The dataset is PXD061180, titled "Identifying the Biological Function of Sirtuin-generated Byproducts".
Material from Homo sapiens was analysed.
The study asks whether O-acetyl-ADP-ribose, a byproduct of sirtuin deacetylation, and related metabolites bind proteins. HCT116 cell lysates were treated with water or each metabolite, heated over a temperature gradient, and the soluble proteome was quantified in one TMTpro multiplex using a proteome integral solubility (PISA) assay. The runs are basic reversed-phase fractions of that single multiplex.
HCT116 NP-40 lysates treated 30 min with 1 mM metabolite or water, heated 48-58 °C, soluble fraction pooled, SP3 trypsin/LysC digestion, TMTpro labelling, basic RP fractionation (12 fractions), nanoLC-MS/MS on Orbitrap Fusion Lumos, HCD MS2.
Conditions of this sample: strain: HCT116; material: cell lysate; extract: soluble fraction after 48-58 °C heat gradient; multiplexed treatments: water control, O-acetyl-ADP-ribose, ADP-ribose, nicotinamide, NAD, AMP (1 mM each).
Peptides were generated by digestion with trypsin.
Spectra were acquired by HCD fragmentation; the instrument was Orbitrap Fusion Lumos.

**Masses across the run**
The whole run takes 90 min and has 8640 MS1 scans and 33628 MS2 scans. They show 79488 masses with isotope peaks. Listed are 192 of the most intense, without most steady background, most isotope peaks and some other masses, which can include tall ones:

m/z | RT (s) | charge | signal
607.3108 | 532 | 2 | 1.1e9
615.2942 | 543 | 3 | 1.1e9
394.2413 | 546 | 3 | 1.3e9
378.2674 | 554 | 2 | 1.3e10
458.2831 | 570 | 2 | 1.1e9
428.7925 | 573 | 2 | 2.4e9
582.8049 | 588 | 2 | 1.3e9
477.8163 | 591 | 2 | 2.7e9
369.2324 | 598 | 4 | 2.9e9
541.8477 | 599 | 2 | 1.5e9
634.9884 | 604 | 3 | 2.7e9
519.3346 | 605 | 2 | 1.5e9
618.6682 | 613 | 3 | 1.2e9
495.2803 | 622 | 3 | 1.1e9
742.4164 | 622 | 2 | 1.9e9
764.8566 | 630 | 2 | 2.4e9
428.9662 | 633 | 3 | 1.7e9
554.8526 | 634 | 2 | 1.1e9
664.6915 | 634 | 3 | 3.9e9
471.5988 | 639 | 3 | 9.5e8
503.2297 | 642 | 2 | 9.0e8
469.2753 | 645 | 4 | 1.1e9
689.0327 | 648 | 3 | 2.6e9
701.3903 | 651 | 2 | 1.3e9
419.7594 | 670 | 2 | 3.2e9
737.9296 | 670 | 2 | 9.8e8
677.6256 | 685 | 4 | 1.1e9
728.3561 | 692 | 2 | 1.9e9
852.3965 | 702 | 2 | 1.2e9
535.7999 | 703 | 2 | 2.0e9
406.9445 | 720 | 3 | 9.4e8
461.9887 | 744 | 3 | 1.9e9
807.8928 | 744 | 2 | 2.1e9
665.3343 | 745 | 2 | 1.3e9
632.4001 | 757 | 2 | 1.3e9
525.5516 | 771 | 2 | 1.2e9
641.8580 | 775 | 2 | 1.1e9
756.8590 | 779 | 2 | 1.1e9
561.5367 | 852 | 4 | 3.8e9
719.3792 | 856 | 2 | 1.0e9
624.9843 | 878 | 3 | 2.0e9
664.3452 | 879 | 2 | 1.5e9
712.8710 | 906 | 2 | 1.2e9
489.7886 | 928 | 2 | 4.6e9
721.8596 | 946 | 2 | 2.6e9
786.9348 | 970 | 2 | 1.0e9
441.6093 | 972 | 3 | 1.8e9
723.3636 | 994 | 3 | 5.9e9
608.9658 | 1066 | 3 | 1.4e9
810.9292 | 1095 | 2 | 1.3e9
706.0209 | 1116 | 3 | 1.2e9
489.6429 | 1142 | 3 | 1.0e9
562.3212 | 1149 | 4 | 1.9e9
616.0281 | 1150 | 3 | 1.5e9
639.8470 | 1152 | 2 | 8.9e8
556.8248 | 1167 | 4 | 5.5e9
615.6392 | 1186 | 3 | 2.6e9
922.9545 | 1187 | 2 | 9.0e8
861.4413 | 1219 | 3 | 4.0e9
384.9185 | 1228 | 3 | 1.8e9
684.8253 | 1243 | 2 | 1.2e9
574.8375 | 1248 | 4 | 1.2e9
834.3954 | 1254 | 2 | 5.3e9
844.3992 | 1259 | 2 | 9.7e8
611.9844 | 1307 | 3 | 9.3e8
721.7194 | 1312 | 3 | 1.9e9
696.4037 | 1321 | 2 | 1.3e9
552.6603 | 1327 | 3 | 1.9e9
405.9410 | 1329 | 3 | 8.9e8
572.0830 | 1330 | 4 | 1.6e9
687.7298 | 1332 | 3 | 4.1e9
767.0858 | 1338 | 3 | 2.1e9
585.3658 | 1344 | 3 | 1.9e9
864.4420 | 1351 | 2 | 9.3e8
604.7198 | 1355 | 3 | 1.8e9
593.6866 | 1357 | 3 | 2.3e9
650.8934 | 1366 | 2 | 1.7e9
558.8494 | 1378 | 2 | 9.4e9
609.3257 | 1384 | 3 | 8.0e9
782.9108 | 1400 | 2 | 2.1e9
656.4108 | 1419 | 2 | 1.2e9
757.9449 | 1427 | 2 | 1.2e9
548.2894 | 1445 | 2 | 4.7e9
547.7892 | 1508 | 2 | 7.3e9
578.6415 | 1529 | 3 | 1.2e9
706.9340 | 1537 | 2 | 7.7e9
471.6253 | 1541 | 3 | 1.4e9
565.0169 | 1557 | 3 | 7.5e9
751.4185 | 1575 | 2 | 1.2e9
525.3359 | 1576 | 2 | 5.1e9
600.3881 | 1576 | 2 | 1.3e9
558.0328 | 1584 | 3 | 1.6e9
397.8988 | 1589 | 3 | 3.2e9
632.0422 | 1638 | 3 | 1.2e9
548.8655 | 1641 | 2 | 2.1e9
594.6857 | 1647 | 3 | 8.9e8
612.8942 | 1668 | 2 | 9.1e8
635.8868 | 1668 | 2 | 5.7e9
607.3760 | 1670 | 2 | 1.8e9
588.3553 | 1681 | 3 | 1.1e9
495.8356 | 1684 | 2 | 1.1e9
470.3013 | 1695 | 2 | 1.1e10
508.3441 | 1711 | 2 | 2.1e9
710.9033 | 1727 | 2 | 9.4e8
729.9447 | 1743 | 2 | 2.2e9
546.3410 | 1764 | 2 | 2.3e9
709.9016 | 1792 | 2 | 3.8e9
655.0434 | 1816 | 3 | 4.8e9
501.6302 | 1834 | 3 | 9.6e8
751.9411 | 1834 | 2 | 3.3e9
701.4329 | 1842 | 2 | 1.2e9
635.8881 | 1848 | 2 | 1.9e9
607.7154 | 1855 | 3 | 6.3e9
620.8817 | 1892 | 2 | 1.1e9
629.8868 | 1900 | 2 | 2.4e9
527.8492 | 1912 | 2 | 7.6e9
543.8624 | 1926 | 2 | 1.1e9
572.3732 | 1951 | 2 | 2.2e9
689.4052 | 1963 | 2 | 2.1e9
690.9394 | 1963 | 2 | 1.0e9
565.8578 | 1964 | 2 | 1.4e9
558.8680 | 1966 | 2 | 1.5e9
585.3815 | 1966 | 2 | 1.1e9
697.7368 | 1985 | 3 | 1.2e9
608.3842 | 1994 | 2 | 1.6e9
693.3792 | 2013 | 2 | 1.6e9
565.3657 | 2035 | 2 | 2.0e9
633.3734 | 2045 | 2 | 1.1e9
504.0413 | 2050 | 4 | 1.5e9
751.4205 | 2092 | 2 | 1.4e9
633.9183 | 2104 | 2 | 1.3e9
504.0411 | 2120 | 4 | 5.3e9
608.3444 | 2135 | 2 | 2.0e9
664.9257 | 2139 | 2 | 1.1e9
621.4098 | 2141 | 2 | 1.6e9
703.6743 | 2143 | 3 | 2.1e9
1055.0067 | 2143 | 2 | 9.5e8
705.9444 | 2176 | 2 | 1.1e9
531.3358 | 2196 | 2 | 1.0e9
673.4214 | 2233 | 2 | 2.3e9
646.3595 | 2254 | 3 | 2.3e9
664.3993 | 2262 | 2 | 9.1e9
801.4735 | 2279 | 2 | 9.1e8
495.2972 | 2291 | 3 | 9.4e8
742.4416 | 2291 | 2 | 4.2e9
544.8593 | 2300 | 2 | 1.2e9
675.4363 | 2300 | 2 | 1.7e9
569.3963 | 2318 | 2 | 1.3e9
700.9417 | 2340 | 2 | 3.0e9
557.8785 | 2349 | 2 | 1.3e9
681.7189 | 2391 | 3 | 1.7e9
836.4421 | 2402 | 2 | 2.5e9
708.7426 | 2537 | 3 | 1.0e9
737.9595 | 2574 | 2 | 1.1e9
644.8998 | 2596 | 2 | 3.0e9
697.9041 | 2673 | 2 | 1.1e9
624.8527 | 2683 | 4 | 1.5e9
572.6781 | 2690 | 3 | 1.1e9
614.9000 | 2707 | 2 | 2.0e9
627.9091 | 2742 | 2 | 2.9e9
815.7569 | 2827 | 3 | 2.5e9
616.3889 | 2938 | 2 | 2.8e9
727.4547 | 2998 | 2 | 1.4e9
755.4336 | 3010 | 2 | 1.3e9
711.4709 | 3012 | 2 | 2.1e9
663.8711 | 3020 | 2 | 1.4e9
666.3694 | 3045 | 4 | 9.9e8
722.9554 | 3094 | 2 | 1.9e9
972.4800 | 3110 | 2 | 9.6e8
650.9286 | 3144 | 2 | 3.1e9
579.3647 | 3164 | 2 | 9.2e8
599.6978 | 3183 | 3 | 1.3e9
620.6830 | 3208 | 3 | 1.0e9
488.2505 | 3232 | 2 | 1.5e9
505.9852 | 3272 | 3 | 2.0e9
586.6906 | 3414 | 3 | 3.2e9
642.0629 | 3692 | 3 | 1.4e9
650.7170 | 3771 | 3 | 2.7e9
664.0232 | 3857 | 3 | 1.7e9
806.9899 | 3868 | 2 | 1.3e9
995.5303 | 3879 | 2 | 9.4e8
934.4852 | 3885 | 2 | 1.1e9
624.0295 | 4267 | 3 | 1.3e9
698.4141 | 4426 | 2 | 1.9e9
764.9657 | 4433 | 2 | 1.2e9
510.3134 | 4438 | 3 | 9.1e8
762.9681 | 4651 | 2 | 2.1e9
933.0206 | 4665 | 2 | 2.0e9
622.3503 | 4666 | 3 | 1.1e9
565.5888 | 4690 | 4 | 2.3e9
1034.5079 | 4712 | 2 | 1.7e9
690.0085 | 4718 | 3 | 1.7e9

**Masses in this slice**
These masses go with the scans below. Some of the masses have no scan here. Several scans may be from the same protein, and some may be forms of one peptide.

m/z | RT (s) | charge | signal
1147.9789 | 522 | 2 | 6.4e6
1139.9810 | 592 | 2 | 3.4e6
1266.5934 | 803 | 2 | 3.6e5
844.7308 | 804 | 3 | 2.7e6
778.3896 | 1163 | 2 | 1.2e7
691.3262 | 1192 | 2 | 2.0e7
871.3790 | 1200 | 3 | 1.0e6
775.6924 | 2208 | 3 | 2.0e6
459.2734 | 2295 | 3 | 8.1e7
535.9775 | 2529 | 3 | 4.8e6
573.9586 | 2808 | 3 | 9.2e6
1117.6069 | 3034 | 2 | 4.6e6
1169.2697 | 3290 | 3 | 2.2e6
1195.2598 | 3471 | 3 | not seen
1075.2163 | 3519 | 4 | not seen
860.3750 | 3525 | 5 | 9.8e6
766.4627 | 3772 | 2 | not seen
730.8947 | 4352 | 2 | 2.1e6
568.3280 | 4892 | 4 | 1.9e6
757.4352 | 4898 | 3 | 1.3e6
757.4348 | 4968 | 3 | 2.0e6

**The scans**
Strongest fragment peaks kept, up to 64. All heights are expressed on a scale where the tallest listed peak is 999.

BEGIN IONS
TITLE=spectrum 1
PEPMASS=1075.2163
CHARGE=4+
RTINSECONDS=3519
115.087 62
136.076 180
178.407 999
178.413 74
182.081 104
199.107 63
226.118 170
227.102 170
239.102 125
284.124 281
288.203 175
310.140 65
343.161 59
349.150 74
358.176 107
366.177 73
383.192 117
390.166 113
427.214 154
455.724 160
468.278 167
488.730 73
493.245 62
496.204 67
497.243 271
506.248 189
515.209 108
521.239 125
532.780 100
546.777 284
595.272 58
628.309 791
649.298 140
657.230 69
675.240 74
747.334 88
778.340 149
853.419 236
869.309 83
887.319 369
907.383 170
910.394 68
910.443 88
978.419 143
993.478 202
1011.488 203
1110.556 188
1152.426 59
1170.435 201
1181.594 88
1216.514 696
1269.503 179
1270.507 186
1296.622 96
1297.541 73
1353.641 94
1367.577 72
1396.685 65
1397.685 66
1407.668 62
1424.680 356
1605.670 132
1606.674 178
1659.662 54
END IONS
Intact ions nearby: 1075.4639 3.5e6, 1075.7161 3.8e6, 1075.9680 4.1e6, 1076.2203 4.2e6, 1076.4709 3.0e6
First choice: [+304.2071]-YC[+57.0215]PQGTVADGAPSGTGDC[+57.0215]PDPGEVPEYPPYYQEEAGY, 0.90
From: Calponin-2 (CNN2, Q99439)
Interpreted peaks: 182.081 [y(1)], 239.102 [y(2)], 310.140 [y(3)], 1216.514 [y(10)], 1605.670 [y(13)], 468.278 [b(1)], 628.309 [b(2)], 853.419 [b(4)], 910.443 [b(5)], 1011.488 [b(6)], 1110.556 [b(7)], 1181.594 [b(8)], 1296.622 [b(9)], 1353.641 [b(10)], 1424.680 [b(11)], 993.478 [b(6)-H2O], 1396.685 [a(11)], 226.118 [int. GAP], 284.124 [int. PGE], 343.161 [int. VADG], 358.176 [int. YPP], 383.192 [int. PGEV], 390.166 [int. PEY], 496.204 [int. PDPGE], 515.209 [int. PSGTGD], 521.239 [int. YPPY], 595.272 [int. PDPGEV], 649.298 [int. PPYYQ], 747.334 [int. PEYPPY], 778.340 [int. PPYYQE], 136.076 [Imm-Y], 1397.685 [a(11) M+1], 1606.674 [y(13) M+1]

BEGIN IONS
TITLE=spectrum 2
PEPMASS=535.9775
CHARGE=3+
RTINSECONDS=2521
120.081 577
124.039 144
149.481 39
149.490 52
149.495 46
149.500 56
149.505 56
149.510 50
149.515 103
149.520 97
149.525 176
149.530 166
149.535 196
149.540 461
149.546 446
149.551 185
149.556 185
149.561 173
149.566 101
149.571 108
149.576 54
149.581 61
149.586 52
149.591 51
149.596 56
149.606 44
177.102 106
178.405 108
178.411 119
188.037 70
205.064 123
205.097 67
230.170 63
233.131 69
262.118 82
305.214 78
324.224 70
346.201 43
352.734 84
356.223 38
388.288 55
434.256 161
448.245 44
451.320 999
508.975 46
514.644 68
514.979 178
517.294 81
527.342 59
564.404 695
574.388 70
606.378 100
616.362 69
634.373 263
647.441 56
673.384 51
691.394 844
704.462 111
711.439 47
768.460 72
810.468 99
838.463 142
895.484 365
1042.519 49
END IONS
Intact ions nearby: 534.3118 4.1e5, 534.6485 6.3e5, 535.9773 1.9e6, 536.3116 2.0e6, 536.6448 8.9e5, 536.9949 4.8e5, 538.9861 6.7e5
First choice: [+304.2071]-ETVGFGM[+15.9949]LK[+304.2071], 0.99
From: Ragulator complex protein LAMTOR2 (LAMTOR2, Q9Y2Q5)
Interpreted peaks: 451.320 [y(1)], 564.404 [y(2)], 711.439 [y(3)], 356.223 [y(3)(2+)], 768.460 [y(4)], 434.256 [b(1)], 634.373 [b(3)], 691.394 [b(4)], 838.463 [b(5)], 895.484 [b(6)], 1042.519 [b(7)], 647.441 [y(3)-CH4SO], 324.224 [y(3)-CH4SO(2+)], 704.462 [y(4)-CH4SO], 517.294 [b(2)-H2O], 616.362 [b(3)-H2O], 673.384 [b(4)-H2O], 606.378 [a(3)], 810.468 [a(5)], 514.644 [p-CH4SO(3+)], 177.102 [int. GF-CO], 205.064 [int. GM[+15.9949]], 205.097 [int. GF], 262.118 [int. GFG], 120.081 [Imm-F], 305.214 [whole tag]

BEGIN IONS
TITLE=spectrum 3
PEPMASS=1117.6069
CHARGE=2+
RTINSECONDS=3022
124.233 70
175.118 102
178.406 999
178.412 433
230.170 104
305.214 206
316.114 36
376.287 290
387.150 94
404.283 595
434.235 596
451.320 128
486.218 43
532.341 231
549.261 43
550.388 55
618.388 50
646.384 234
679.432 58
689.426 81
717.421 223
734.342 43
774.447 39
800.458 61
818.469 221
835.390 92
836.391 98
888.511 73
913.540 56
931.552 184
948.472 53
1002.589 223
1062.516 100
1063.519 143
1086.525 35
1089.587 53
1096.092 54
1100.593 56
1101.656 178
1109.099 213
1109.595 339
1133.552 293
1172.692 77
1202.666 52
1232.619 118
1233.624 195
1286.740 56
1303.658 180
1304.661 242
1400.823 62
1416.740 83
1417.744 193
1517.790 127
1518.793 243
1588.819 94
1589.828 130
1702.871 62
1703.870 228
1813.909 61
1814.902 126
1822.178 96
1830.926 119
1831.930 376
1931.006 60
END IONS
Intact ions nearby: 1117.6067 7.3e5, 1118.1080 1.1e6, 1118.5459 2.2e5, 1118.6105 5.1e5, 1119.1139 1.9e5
First choice: [+304.2071]-VQNATLAVANITNADSATR, 0.99
From: Stomatin (STOM, P27105)
Interpreted peaks: 175.118 [y(1)], 434.235 [y(4)], 549.261 [y(5)], 734.342 [y(7)], 835.390 [y(8)], 948.472 [y(9)], 1062.516 [y(10)], 1133.552 [y(11)], 1232.619 [y(12)], 1303.658 [y(13)], 1416.740 [y(14)], 1517.790 [y(15)], 1588.819 [y(16)], 1702.871 [y(17)], 1830.926 [y(18)], 404.283 [b(1)], 532.341 [b(2)], 646.384 [b(3)], 717.421 [b(4)], 818.469 [b(5)], 931.552 [b(6)], 1002.589 [b(7)], 1101.656 [b(8)], 1172.692 [b(9)], 1286.740 [b(10)], 1813.909 [y(18)-NH3], 800.458 [b(5)-H2O], 913.540 [b(6)-H2O], 376.287 [a(1)], 618.388 [a(3)], 689.426 [a(4)], 1109.099 [p-NH3(2+)], 305.214 [whole tag], 836.391 [y(8) M+1], 1109.595 [p-NH3(2+) M+1], 1304.661 [y(13) M+1], 1589.828 [y(16) M+1], 1814.902 [y(18)-NH3 M+1]

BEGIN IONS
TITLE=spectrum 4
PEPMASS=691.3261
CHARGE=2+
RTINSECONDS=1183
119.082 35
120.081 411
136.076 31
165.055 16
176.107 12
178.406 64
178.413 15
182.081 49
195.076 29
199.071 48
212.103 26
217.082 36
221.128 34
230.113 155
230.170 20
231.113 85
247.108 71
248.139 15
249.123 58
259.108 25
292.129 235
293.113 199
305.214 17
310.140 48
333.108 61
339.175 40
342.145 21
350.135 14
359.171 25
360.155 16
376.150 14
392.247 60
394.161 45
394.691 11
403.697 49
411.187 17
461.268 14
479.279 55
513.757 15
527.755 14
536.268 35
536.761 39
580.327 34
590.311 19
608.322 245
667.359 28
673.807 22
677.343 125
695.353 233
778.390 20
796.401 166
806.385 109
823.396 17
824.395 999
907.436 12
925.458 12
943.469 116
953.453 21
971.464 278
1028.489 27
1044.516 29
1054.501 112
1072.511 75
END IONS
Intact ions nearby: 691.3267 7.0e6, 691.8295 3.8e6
First choice: [+304.2071]-SSESEFTQY, 0.99
From: Protein ITPRID2 (ITPRID2, P28290)
Interpreted peaks: 182.081 [y(1)], 310.140 [y(2)], 411.187 [y(3)], 392.247 [b(1)], 479.279 [b(2)], 608.322 [b(3)], 695.353 [b(4)], 824.395 [b(5)], 971.464 [b(6)], 1072.511 [b(7)], 292.129 [y(2)-H2O], 293.113 [y(2)-NH3], 394.161 [y(3)-NH3], 461.268 [b(2)-H2O], 590.311 [b(3)-H2O], 677.343 [b(4)-H2O], 806.385 [b(5)-H2O], 953.453 [b(6)-H2O], 1054.501 [b(7)-H2O], 580.327 [a(3)], 667.359 [a(4)], 796.401 [a(5)], 943.469 [a(6)], 1044.516 [a(7)], 199.071 [int. SE-H2O], 212.103 [int. TQ-H2O], 217.082 [int. SE], 221.128 [int. FT-CO], 230.113 [int. TQ], 231.113 [int. FT-H2O], 249.123 [int. FT], 120.081 [Imm-F], 136.076 [Imm-Y], 305.214 [whole tag]

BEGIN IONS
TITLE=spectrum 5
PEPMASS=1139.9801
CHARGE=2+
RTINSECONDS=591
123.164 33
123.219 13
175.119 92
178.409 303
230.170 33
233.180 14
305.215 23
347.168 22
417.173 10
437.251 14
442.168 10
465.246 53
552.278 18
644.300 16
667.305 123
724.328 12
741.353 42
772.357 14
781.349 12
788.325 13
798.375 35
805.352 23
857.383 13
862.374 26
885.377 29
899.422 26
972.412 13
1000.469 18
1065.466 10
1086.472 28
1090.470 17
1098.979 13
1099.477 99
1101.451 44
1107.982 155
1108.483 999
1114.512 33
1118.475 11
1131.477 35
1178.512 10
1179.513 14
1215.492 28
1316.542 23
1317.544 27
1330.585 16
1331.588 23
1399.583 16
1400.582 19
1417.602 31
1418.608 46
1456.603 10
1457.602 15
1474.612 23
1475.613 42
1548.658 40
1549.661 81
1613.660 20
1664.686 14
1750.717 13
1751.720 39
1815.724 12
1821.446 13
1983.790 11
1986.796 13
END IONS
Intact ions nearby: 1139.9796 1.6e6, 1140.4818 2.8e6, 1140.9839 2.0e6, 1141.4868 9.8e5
First choice: [+304.2071]-C[+57.0215]SDMSSENTTGPPSSM[+15.9949]DR, 0.99
From: Protein ITPRID2 (ITPRID2, P28290)
Interpreted peaks: 175.119 [y(1)], 805.352 [y(7)], 862.374 [y(8)], 1178.512 [y(11)], 465.246 [b(1)], 552.278 [b(2)], 667.305 [b(3)], 885.377 [b(5)], 972.412 [b(6)], 1101.451 [b(7)], 1215.492 [b(8)], 1316.542 [b(9)], 1417.602 [b(10)], 1474.612 [b(11)], 644.300 [y(6)-CH4SO], 741.353 [y(7)-CH4SO], 788.325 [y(7)-NH3], 798.375 [y(8)-CH4SO], 899.422 [y(9)-CH4SO], 1000.469 [y(10)-CH4SO], 1114.512 [y(11)-CH4SO], 1330.585 [y(13)-CH4SO], 1548.658 [y(15)-CH4SO], 1750.717 [y(17)-CH4SO], 1399.583 [b(10)-H2O], 1456.603 [b(11)-H2O], 437.251 [a(1)], 857.383 [a(5)], 1107.982 [p-CH4SO(2+)], 1131.477 [p-NH3(2+)], 305.215 [whole tag], 1179.513 [y(11) M+1], 1317.544 [b(9) M+1], 1331.588 [y(13)-CH4SO M+1], 1400.582 [b(10)-H2O M+1], 1418.608 [b(10) M+1], 1457.602 [b(11)-H2O M+1]

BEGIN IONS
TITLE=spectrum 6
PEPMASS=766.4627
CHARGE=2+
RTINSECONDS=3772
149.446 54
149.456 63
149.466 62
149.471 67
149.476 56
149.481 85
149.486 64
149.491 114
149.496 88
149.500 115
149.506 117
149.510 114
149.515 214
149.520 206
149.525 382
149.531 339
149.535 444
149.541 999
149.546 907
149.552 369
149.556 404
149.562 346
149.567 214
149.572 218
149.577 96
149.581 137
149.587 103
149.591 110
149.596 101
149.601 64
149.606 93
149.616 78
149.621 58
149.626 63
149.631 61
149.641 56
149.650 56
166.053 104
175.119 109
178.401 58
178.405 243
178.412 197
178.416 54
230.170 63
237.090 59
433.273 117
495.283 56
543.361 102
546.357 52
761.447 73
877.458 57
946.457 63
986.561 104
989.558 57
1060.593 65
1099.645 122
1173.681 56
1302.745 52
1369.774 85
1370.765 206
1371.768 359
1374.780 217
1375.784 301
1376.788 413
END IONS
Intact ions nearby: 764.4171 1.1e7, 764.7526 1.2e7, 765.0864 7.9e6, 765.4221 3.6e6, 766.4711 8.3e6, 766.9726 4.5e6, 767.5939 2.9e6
First choice: [+304.2071]-QITNVEALIAR, 0.80; or something unlisted, 0.20
From: Rab3 GTPase-activating protein catalytic subunit (RAB3GAP1, Q15042), if the peptide is right
Interpreted peaks: 175.119 [y(1)], 543.361 [y(5)], 986.561 [y(9)], 1099.645 [y(10)], 433.273 [b(1)], 546.357 [b(2)], 761.447 [b(4)], 989.558 [b(6)], 1060.593 [b(7)], 1173.681 [b(8)]

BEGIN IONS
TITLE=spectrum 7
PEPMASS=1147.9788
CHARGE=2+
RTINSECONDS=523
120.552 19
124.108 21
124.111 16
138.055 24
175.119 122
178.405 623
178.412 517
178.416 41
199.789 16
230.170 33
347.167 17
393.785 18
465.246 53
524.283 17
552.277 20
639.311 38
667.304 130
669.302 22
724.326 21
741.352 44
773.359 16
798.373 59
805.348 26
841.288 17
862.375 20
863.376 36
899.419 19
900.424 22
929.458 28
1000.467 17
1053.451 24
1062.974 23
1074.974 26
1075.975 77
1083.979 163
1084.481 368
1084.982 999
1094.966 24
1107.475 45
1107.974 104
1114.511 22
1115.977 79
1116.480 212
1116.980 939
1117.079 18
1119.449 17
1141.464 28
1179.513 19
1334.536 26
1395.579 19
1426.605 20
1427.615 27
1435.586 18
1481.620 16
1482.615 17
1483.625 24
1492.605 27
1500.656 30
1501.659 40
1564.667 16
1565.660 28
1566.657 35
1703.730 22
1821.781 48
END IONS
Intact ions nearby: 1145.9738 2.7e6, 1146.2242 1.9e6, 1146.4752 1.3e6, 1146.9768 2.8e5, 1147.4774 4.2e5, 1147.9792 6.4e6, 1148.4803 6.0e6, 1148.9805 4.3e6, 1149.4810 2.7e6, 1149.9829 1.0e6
Against scan 5, the neutral mass is about 16.00 Da heavier. Shared peaks include that scan's b(1), b(2), b(3), y(1), y(7) and y(8).
First choice: [+304.2071]-C[+57.0215]SDM[+15.9949]SSENTTGPPSSM[+15.9949]DR, 0.90
From: Protein ITPRID2 (ITPRID2, P28290)
Interpreted peaks: 175.119 [y(1)], 805.348 [y(7)], 862.375 [y(8)], 1481.620 [y(14)], 465.246 [b(1)], 552.277 [b(2)], 667.304 [b(3)], 741.352 [y(7)-CH4SO], 798.373 [y(8)-CH4SO], 899.419 [y(9)-CH4SO], 1000.467 [y(10)-CH4SO], 1114.511 [y(11)-CH4SO], 1053.451 [b(7)-CH4SO], 1426.605 [b(11)-CH4SO], 524.283 [a(2)], 639.311 [a(3)], 1115.977 [p-CH4SO(2+)], 900.424 [y(9)-CH4SO M+1], 1427.615 [b(11)-CH4SO M+1], 1482.615 [y(14) M+1], 1483.625 [y(14) M+2]

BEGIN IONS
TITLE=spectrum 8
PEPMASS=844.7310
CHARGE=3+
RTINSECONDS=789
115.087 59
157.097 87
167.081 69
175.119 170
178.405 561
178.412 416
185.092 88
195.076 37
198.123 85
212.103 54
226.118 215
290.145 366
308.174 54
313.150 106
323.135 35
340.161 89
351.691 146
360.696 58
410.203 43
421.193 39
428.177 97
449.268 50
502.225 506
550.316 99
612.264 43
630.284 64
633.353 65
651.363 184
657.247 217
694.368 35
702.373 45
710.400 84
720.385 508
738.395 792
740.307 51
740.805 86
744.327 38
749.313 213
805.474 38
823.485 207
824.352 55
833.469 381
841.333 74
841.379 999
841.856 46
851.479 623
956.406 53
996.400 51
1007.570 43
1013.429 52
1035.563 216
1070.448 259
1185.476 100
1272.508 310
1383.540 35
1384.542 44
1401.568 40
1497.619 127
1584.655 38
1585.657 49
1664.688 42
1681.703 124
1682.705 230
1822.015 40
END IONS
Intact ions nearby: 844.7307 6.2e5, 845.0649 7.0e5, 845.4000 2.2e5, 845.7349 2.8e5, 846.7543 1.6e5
First choice: [+304.2071]-GSTTSIPSPQSDGGDPNQPDDR, 0.99
From: Nucleotidyltransferase MB21D2 (MB21D2, Q8IYB1)
Interpreted peaks: 175.119 [y(1)], 290.145 [y(2)], 502.225 [y(4)], 630.284 [y(5)], 744.327 [y(6)], 841.379 [y(7)], 421.193 [y(7)(2+)], 956.406 [y(8)], 1013.429 [y(9)], 1070.448 [y(10)], 1185.476 [y(11)], 1272.508 [y(12)], 1497.619 [y(14)], 749.313 [y(14)(2+)], 1584.655 [y(15)], 1681.703 [y(16)], 449.268 [b(2)], 550.316 [b(3)], 651.363 [b(4)], 738.395 [b(5)], 851.479 [b(6)], 1035.563 [b(8)], 824.352 [y(7)-NH3], 996.400 [y(9)-NH3], 1383.540 [y(13)-NH3], 740.307 [y(14)-H2O(2+)], 740.805 [y(14)-NH3(2+)], 1664.688 [y(16)-NH3], 633.353 [b(4)-H2O], 720.385 [b(5)-H2O], 833.469 [b(6)-H2O], 710.400 [a(5)], 823.485 [a(6)], 1007.570 [a(8)], 157.097 [int. PS-CO], 167.081 [int. PS-H2O], 185.092 [int. PS], 198.123 [int. PQ-CO], 212.103 [int. PN], 226.118 [int. PQ], 313.150 [int. SPQ], 340.161 [int. PNQ], 410.203 [int. PSPQ], 428.177 [int. PQSD], 612.264 [int. PSPQSD], 1384.542 [y(13)-NH3 M+1], 1585.657 [y(15) M+1], 1682.705 [y(16) M+1]

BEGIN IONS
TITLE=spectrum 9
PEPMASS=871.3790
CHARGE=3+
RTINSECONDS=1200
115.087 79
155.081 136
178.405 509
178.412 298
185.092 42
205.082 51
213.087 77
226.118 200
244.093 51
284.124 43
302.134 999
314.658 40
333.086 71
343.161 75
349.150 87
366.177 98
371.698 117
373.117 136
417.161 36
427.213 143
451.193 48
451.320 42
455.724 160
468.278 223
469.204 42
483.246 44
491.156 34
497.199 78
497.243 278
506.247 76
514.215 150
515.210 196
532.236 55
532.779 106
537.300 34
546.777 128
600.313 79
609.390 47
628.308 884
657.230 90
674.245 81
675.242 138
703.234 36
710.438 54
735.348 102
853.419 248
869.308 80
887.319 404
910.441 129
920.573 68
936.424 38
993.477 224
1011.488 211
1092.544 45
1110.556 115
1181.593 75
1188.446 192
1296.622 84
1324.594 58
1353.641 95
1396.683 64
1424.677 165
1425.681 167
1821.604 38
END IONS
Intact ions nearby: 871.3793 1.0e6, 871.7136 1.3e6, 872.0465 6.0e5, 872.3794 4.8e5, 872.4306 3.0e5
Against scan 1, the neutral mass is about 1685.72 Da lighter. Shared peaks include that scan's b(4), b(5), b(6), b(7), b(8), b(9), b(10) and b(11).
First choice: [+304.2071]-YC[+57.0215]PQGTVADGAPSGTGDC[+57.0215]PDPGE, 0.99
From: Calponin-2 (CNN2, Q99439)
Interpreted peaks: 205.082 [y(2)], 302.134 [y(3)], 417.161 [y(4)], 514.215 [y(5)], 674.245 [y(6)], 1188.446 [y(12)], 468.278 [b(1)], 628.308 [b(2)], 853.419 [b(4)], 910.441 [b(5)], 1011.488 [b(6)], 1110.556 [b(7)], 1181.593 [b(8)], 1296.622 [b(9)], 1353.641 [b(10)], 1424.677 [b(11)], 284.124 [y(3)-H2O], 993.477 [b(6)-H2O], 1092.544 [b(7)-H2O], 600.313 [a(2)], 1396.683 [a(11)], 155.081 [int. PG], 185.092 [int. PS], 213.087 [int. PD], 226.118 [int. PQ], 244.093 [int. ADG], 333.086 [int. GDC[+57.0215]], 343.161 [int. VADG], 373.117 [int. DC[+57.0215]P], 515.210 [int. PSGTGD], 1425.681 [b(11) M+1]

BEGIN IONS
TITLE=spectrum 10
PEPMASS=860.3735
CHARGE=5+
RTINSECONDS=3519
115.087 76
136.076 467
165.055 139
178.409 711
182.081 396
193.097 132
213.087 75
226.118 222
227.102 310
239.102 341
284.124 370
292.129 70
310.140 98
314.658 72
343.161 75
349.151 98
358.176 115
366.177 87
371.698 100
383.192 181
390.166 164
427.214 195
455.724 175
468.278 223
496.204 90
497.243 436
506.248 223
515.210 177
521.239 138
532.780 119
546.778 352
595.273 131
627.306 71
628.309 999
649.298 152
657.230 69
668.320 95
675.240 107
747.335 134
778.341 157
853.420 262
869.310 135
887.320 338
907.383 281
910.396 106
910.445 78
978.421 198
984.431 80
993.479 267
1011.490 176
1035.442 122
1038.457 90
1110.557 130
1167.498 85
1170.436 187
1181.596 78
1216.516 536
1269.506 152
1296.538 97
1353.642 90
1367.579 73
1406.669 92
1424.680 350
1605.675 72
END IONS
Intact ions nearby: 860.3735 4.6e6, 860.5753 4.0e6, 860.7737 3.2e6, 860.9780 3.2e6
Same neutral mass as scan 1, in a different charge state and at about the same time. Recurring here: scan 1's b(8), b(10), b(11), y(1), y(2), y(3), y(10) and y(13).
First choice: [+304.2071]-YC[+57.0215]PQGTVADGAPSGTGDC[+57.0215]PDPGEVPEYPPYYQEEAGY, 0.90
From: Calponin-2 (CNN2, Q99439)
Interpreted peaks: 182.081 [y(1)], 239.102 [y(2)], 310.140 [y(3)], 1216.516 [y(10)], 1605.675 [y(13)], 468.278 [b(1)], 628.309 [b(2)], 853.420 [b(4)], 910.445 [b(5)], 1011.490 [b(6)], 1110.557 [b(7)], 1181.596 [b(8)], 1353.642 [b(10)], 1424.680 [b(11)], 292.129 [y(3)-H2O], 993.479 [b(6)-H2O], 1406.669 [b(11)-H2O], 226.118 [int. GAP], 284.124 [int. PGE], 343.161 [int. VADG], 358.176 [int. YPP], 383.192 [int. PGEV], 390.166 [int. PEY], 496.204 [int. PDPGE], 515.210 [int. PSGTGD], 521.239 [int. YPPY], 595.273 [int. PDPGEV], 649.298 [int. PPYYQ], 747.335 [int. PEYPPY], 778.341 [int. PPYYQE], 136.076 [Imm-Y]

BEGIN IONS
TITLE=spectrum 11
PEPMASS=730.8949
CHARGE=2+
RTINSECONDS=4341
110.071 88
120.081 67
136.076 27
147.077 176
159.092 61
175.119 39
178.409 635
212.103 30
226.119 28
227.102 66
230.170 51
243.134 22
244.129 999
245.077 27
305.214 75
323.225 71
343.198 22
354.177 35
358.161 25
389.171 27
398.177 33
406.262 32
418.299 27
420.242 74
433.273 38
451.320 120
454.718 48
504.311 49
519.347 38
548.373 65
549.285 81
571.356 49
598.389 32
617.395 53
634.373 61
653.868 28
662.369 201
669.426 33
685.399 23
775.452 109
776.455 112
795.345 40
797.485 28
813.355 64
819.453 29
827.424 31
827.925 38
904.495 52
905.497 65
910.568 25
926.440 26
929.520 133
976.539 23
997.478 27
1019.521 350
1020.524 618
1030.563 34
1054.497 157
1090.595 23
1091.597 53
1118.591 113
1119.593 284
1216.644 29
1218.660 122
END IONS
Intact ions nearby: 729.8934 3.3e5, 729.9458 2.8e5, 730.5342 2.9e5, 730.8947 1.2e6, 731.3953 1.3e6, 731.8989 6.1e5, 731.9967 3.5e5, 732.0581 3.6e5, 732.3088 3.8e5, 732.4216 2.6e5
First choice: [+304.2071]-DELLEDVVPQ, 0.99
From: Rab3 GTPase-activating protein catalytic subunit (RAB3GAP1, Q15042)
Interpreted peaks: 147.077 [y(1)], 244.129 [y(2)], 343.198 [y(3)], 420.242 [b(1)], 549.285 [b(2)], 662.369 [b(3)], 775.452 [b(4)], 904.495 [b(5)], 1019.521 [b(6)], 1118.591 [b(7)], 226.119 [y(2)-H2O], 227.102 [y(2)-NH3], 634.373 [a(3)], 1090.595 [a(7)], 358.161 [int. LED], 305.214 [whole tag]

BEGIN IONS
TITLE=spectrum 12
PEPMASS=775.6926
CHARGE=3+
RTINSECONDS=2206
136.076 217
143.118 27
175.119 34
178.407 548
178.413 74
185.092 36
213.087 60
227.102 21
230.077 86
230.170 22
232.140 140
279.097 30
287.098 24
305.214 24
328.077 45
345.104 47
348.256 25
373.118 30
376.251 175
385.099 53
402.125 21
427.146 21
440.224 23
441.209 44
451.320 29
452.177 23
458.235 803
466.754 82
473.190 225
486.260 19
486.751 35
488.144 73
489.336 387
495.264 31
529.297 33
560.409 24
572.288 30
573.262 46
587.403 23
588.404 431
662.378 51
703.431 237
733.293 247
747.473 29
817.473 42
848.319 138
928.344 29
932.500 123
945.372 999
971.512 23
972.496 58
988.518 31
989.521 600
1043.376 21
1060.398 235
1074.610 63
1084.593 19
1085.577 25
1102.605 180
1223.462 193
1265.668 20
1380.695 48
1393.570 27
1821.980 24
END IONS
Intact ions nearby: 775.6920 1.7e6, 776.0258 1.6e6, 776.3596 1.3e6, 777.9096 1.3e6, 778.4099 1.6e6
First choice: [+304.2071]-ALVDNDGLYDPDC[+57.0215]DPEGR, 0.99
From: Tumor-associated calcium signal transducer 2 (TACSTD2, P09758)
Interpreted peaks: 175.119 [y(1)], 232.140 [y(2)], 458.235 [y(4)], 573.262 [y(5)], 733.293 [y(6)], 848.319 [y(7)], 945.372 [y(8)], 473.190 [y(8)(2+)], 1060.398 [y(9)], 1223.462 [y(10)], 1393.570 [y(12)], 376.251 [b(1)], 489.336 [b(2)], 588.404 [b(3)], 703.431 [b(4)], 817.473 [b(5)], 932.500 [b(6)], 989.521 [b(7)], 1102.605 [b(8)], 1265.668 [b(9)], 1380.695 [b(10)], 440.224 [y(4)-H2O], 441.209 [y(4)-NH3], 928.344 [y(8)-NH3], 1043.376 [y(9)-NH3], 971.512 [b(7)-H2O], 972.496 [b(7)-NH3], 1084.593 [b(8)-H2O], 1085.577 [b(8)-NH3], 348.256 [a(1)], 560.409 [a(3)], 1074.610 [a(8)], 185.092 [int. DP-CO], 213.087 [int. DP], 227.102 [int. PE], 230.077 [int. DN], 279.097 [int. YD], 287.098 [int. NDG], 345.104 [int. DND], 373.118 [int. PDC[+57.0215]], 402.125 [int. DNDG], 488.144 [int. DPDC[+57.0215]], 136.076 [Imm-Y], 305.214 [whole tag]

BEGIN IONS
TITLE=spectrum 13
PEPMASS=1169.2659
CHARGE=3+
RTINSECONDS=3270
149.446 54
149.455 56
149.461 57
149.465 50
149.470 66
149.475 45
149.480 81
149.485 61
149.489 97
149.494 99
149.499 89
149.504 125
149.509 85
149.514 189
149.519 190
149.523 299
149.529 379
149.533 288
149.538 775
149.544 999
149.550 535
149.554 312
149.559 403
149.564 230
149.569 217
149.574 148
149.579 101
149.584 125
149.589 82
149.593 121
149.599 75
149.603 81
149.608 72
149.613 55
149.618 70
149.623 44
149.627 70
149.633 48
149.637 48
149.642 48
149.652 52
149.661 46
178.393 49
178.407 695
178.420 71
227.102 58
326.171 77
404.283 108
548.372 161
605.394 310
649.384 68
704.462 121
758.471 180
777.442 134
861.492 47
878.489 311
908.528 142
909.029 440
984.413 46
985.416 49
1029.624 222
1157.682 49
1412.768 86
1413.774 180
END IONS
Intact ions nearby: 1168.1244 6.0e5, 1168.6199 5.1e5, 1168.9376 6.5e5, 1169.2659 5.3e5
First choice: [+304.2071]-TGSVQTPPDLESSEEVDAAEGAPEVVGPK[+304.2071] isolated at M+2, 0.90
From: Protein ITPRID2 (ITPRID2, P28290)
Interpreted peaks: 548.372 [y(2)], 605.394 [y(3)], 704.462 [y(4)], 1029.624 [y(7)], 1157.682 [y(9)], 649.384 [b(4)], 777.442 [b(5)], 878.489 [b(6)]

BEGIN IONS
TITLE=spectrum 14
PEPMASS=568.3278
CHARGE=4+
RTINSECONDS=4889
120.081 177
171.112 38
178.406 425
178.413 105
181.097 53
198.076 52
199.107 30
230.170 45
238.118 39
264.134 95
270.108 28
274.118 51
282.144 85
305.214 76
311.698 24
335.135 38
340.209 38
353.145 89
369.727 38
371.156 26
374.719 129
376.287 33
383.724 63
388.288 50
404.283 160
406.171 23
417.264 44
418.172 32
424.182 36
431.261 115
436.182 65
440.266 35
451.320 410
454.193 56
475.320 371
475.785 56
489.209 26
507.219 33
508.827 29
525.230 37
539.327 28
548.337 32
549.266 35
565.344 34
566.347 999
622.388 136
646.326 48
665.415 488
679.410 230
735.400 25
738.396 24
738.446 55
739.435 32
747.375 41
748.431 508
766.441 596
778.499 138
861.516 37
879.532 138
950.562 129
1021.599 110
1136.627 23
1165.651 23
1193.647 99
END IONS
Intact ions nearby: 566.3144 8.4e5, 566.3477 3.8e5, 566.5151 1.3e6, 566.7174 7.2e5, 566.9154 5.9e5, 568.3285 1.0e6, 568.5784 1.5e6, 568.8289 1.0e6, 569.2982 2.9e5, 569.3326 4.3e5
First choice: [+304.2071]-VAFGSLAAN[+0.9840]GPTTLVDK[+304.2071], 0.99
From: Nuclear pore complex protein Nup50 (NUP50, Q9UKX7)
Interpreted peaks: 451.320 [y(1)], 566.347 [y(2)], 665.415 [y(3)], 778.499 [y(4)], 539.327 [y(7)(2+)], 404.283 [b(1)], 475.320 [b(2)], 622.388 [b(3)], 679.410 [b(4)], 766.441 [b(5)], 879.532 [b(6)], 950.562 [b(7)], 1021.599 [b(8)], 1136.627 [b(9)], 1193.647 [b(10)], 548.337 [y(2)-H2O], 748.431 [b(5)-H2O], 861.516 [b(6)-H2O], 376.287 [a(1)], 738.446 [a(5)], 1165.651 [a(10)], 171.112 [int. PT-CO], 181.097 [int. PT-H2O], 199.107 [int. PT], 270.108 [int. N[+0.9840]GP], 371.156 [int. N[+0.9840]GPT], 120.081 [Imm-F], 305.214 [whole tag]

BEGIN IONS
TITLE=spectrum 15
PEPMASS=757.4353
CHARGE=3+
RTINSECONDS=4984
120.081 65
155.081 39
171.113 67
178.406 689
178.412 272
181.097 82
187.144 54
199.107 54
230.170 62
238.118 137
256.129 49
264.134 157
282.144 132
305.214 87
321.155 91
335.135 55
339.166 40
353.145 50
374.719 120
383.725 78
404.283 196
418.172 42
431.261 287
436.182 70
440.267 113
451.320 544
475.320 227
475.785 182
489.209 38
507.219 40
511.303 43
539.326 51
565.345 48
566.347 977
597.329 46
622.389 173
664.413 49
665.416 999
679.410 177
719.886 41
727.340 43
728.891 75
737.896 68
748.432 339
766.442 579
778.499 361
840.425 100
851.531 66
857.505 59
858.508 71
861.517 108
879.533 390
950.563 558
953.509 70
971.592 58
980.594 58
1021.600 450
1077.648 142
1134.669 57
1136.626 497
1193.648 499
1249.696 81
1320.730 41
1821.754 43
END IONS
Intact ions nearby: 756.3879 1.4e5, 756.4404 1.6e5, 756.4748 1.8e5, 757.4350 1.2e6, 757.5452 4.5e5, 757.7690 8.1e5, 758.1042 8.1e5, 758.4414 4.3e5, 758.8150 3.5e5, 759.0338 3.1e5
Same neutral mass as scan 14, at another charge, but 2 min later. The peaks in common include scan 14's b(8), b(9), b(10), y(1), y(2), y(3), y(4) and y(7)(2+).
First choice: [+304.2071]-VAFGSLAAN[+0.9840]GPTTLVDK[+304.2071], 0.99
From: Nuclear pore complex protein Nup50 (NUP50, Q9UKX7)
Interpreted peaks: 451.320 [y(1)], 566.347 [y(2)], 665.416 [y(3)], 778.499 [y(4)], 980.594 [y(6)], 1077.648 [y(7)], 539.326 [y(7)(2+)], 1134.669 [y(8)], 1249.696 [y(9)], 1320.730 [y(10)], 404.283 [b(1)], 475.320 [b(2)], 622.389 [b(3)], 679.410 [b(4)], 766.442 [b(5)], 879.533 [b(6)], 950.563 [b(7)], 1021.600 [b(8)], 1136.626 [b(9)], 1193.648 [b(10)], 748.432 [b(5)-H2O], 861.517 [b(6)-H2O], 851.531 [a(6)], 155.081 [int. GP], 171.113 [int. PT-CO], 181.097 [int. PT-H2O], 199.107 [int. PT], 238.118 [int. GPT-H2O], 256.129 [int. GPT], 120.081 [Imm-F], 305.214 [whole tag]

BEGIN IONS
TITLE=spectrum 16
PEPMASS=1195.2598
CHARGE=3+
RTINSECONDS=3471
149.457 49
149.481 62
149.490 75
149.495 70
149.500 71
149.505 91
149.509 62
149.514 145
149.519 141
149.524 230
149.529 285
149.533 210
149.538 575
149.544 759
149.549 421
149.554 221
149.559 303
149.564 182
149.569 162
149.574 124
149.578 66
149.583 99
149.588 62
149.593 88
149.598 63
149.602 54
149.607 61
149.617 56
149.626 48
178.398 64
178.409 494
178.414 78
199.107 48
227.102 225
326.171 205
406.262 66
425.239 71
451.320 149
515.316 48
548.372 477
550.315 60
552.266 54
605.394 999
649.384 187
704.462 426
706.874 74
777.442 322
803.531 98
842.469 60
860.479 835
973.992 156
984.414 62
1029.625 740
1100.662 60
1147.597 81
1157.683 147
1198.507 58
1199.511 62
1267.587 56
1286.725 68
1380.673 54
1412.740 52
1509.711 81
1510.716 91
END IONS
First choice: [+304.2071]-TGSVQT[+79.9663]PPDLESSEEVDAAEGAPEVVGPK[+304.2071], 0.98
From: Protein ITPRID2 (ITPRID2, P28290)
Interpreted peaks: 451.320 [y(1)], 548.372 [y(2)], 605.394 [y(3)], 704.462 [y(4)], 803.531 [y(5)], 1029.625 [y(7)], 515.316 [y(7)(2+)], 1100.662 [y(8)], 1157.683 [y(9)], 1286.725 [y(10)], 406.262 [b(1)], 550.315 [b(3)], 649.384 [b(4)], 777.442 [b(5)], 1267.587 [b(9)], 1380.673 [b(10)], 1509.711 [b(11)], 860.479 [b(6)-H3PO4], 199.107 [int. PE-CO], 227.102 [int. PE], 326.171 [int. PDL], 425.239 [int. PEVV], 552.266 [int. PPDLE], 1510.716 [b(11) M+1]

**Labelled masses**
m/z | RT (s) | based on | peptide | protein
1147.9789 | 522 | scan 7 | [+304.2071]-C[+57.0215]SDM[+15.9949]SSENTTGPPSSM[+15.9949]DR | ITPRID2
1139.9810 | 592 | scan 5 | [+304.2071]-C[+57.0215]SDMSSENTTGPPSSM[+15.9949]DR | ITPRID2
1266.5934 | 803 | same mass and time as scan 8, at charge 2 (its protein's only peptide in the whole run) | [+304.2071]-GSTTSIPSPQSDGGDPNQPDDR | MB21D2 (rests on one peptide)
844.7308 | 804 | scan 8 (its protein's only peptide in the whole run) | [+304.2071]-GSTTSIPSPQSDGGDPNQPDDR | MB21D2 (rests on one peptide)
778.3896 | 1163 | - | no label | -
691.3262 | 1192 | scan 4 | [+304.2071]-SSESEFTQY | ITPRID2
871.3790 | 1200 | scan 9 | [+304.2071]-YC[+57.0215]PQGTVADGAPSGTGDC[+57.0215]PDPGE | CNN2
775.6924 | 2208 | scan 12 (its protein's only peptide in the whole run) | [+304.2071]-ALVDNDGLYDPDC[+57.0215]DPEGR | TACSTD2 (rests on one peptide)
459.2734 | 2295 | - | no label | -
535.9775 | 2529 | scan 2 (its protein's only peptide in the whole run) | [+304.2071]-ETVGFGM[+15.9949]LK[+304.2071] | LAMTOR2 (rests on one peptide)
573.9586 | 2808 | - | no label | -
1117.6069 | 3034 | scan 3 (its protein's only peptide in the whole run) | [+304.2071]-VQNATLAVANITNADSATR | STOM (rests on one peptide)
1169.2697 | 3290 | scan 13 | [+304.2071]-TGSVQTPPDLESSEEVDAAEGAPEVVGPK[+304.2071] isolated at M+2 | ITPRID2
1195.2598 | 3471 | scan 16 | [+304.2071]-TGSVQT[+79.9663]PPDLESSEEVDAAEGAPEVVGPK[+304.2071] | ITPRID2
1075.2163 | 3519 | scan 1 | [+304.2071]-YC[+57.0215]PQGTVADGAPSGTGDC[+57.0215]PDPGEVPEYPPYYQEEAGY | CNN2
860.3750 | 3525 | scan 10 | [+304.2071]-YC[+57.0215]PQGTVADGAPSGTGDC[+57.0215]PDPGEVPEYPPYYQEEAGY | CNN2
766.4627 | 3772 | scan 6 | [+304.2071]-QITNVEALIAR (uncertain) | RAB3GAP1, if the peptide is right
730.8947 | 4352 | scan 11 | [+304.2071]-DELLEDVVPQ | RAB3GAP1
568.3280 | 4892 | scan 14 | [+304.2071]-VAFGSLAAN[+0.9840]GPTTLVDK[+304.2071] | NUP50
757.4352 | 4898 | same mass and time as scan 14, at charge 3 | [+304.2071]-VAFGSLAAN[+0.9840]GPTTLVDK[+304.2071] | NUP50
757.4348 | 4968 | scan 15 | [+304.2071]-VAFGSLAAN[+0.9840]GPTTLVDK[+304.2071] | NUP50

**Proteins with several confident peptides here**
- Scans 1, 9 and 10: 2 peptides of Calponin-2 (CNN2, Q99439). These scans cover residues 273-309 of its 309 residues.
- Scans 4, 5, 7, 13 and 16: 3 peptides of Protein ITPRID2 (ITPRID2, P28290). These scans cover residues 649-657, 673-690 and 1163-1191 of its 1259 residues.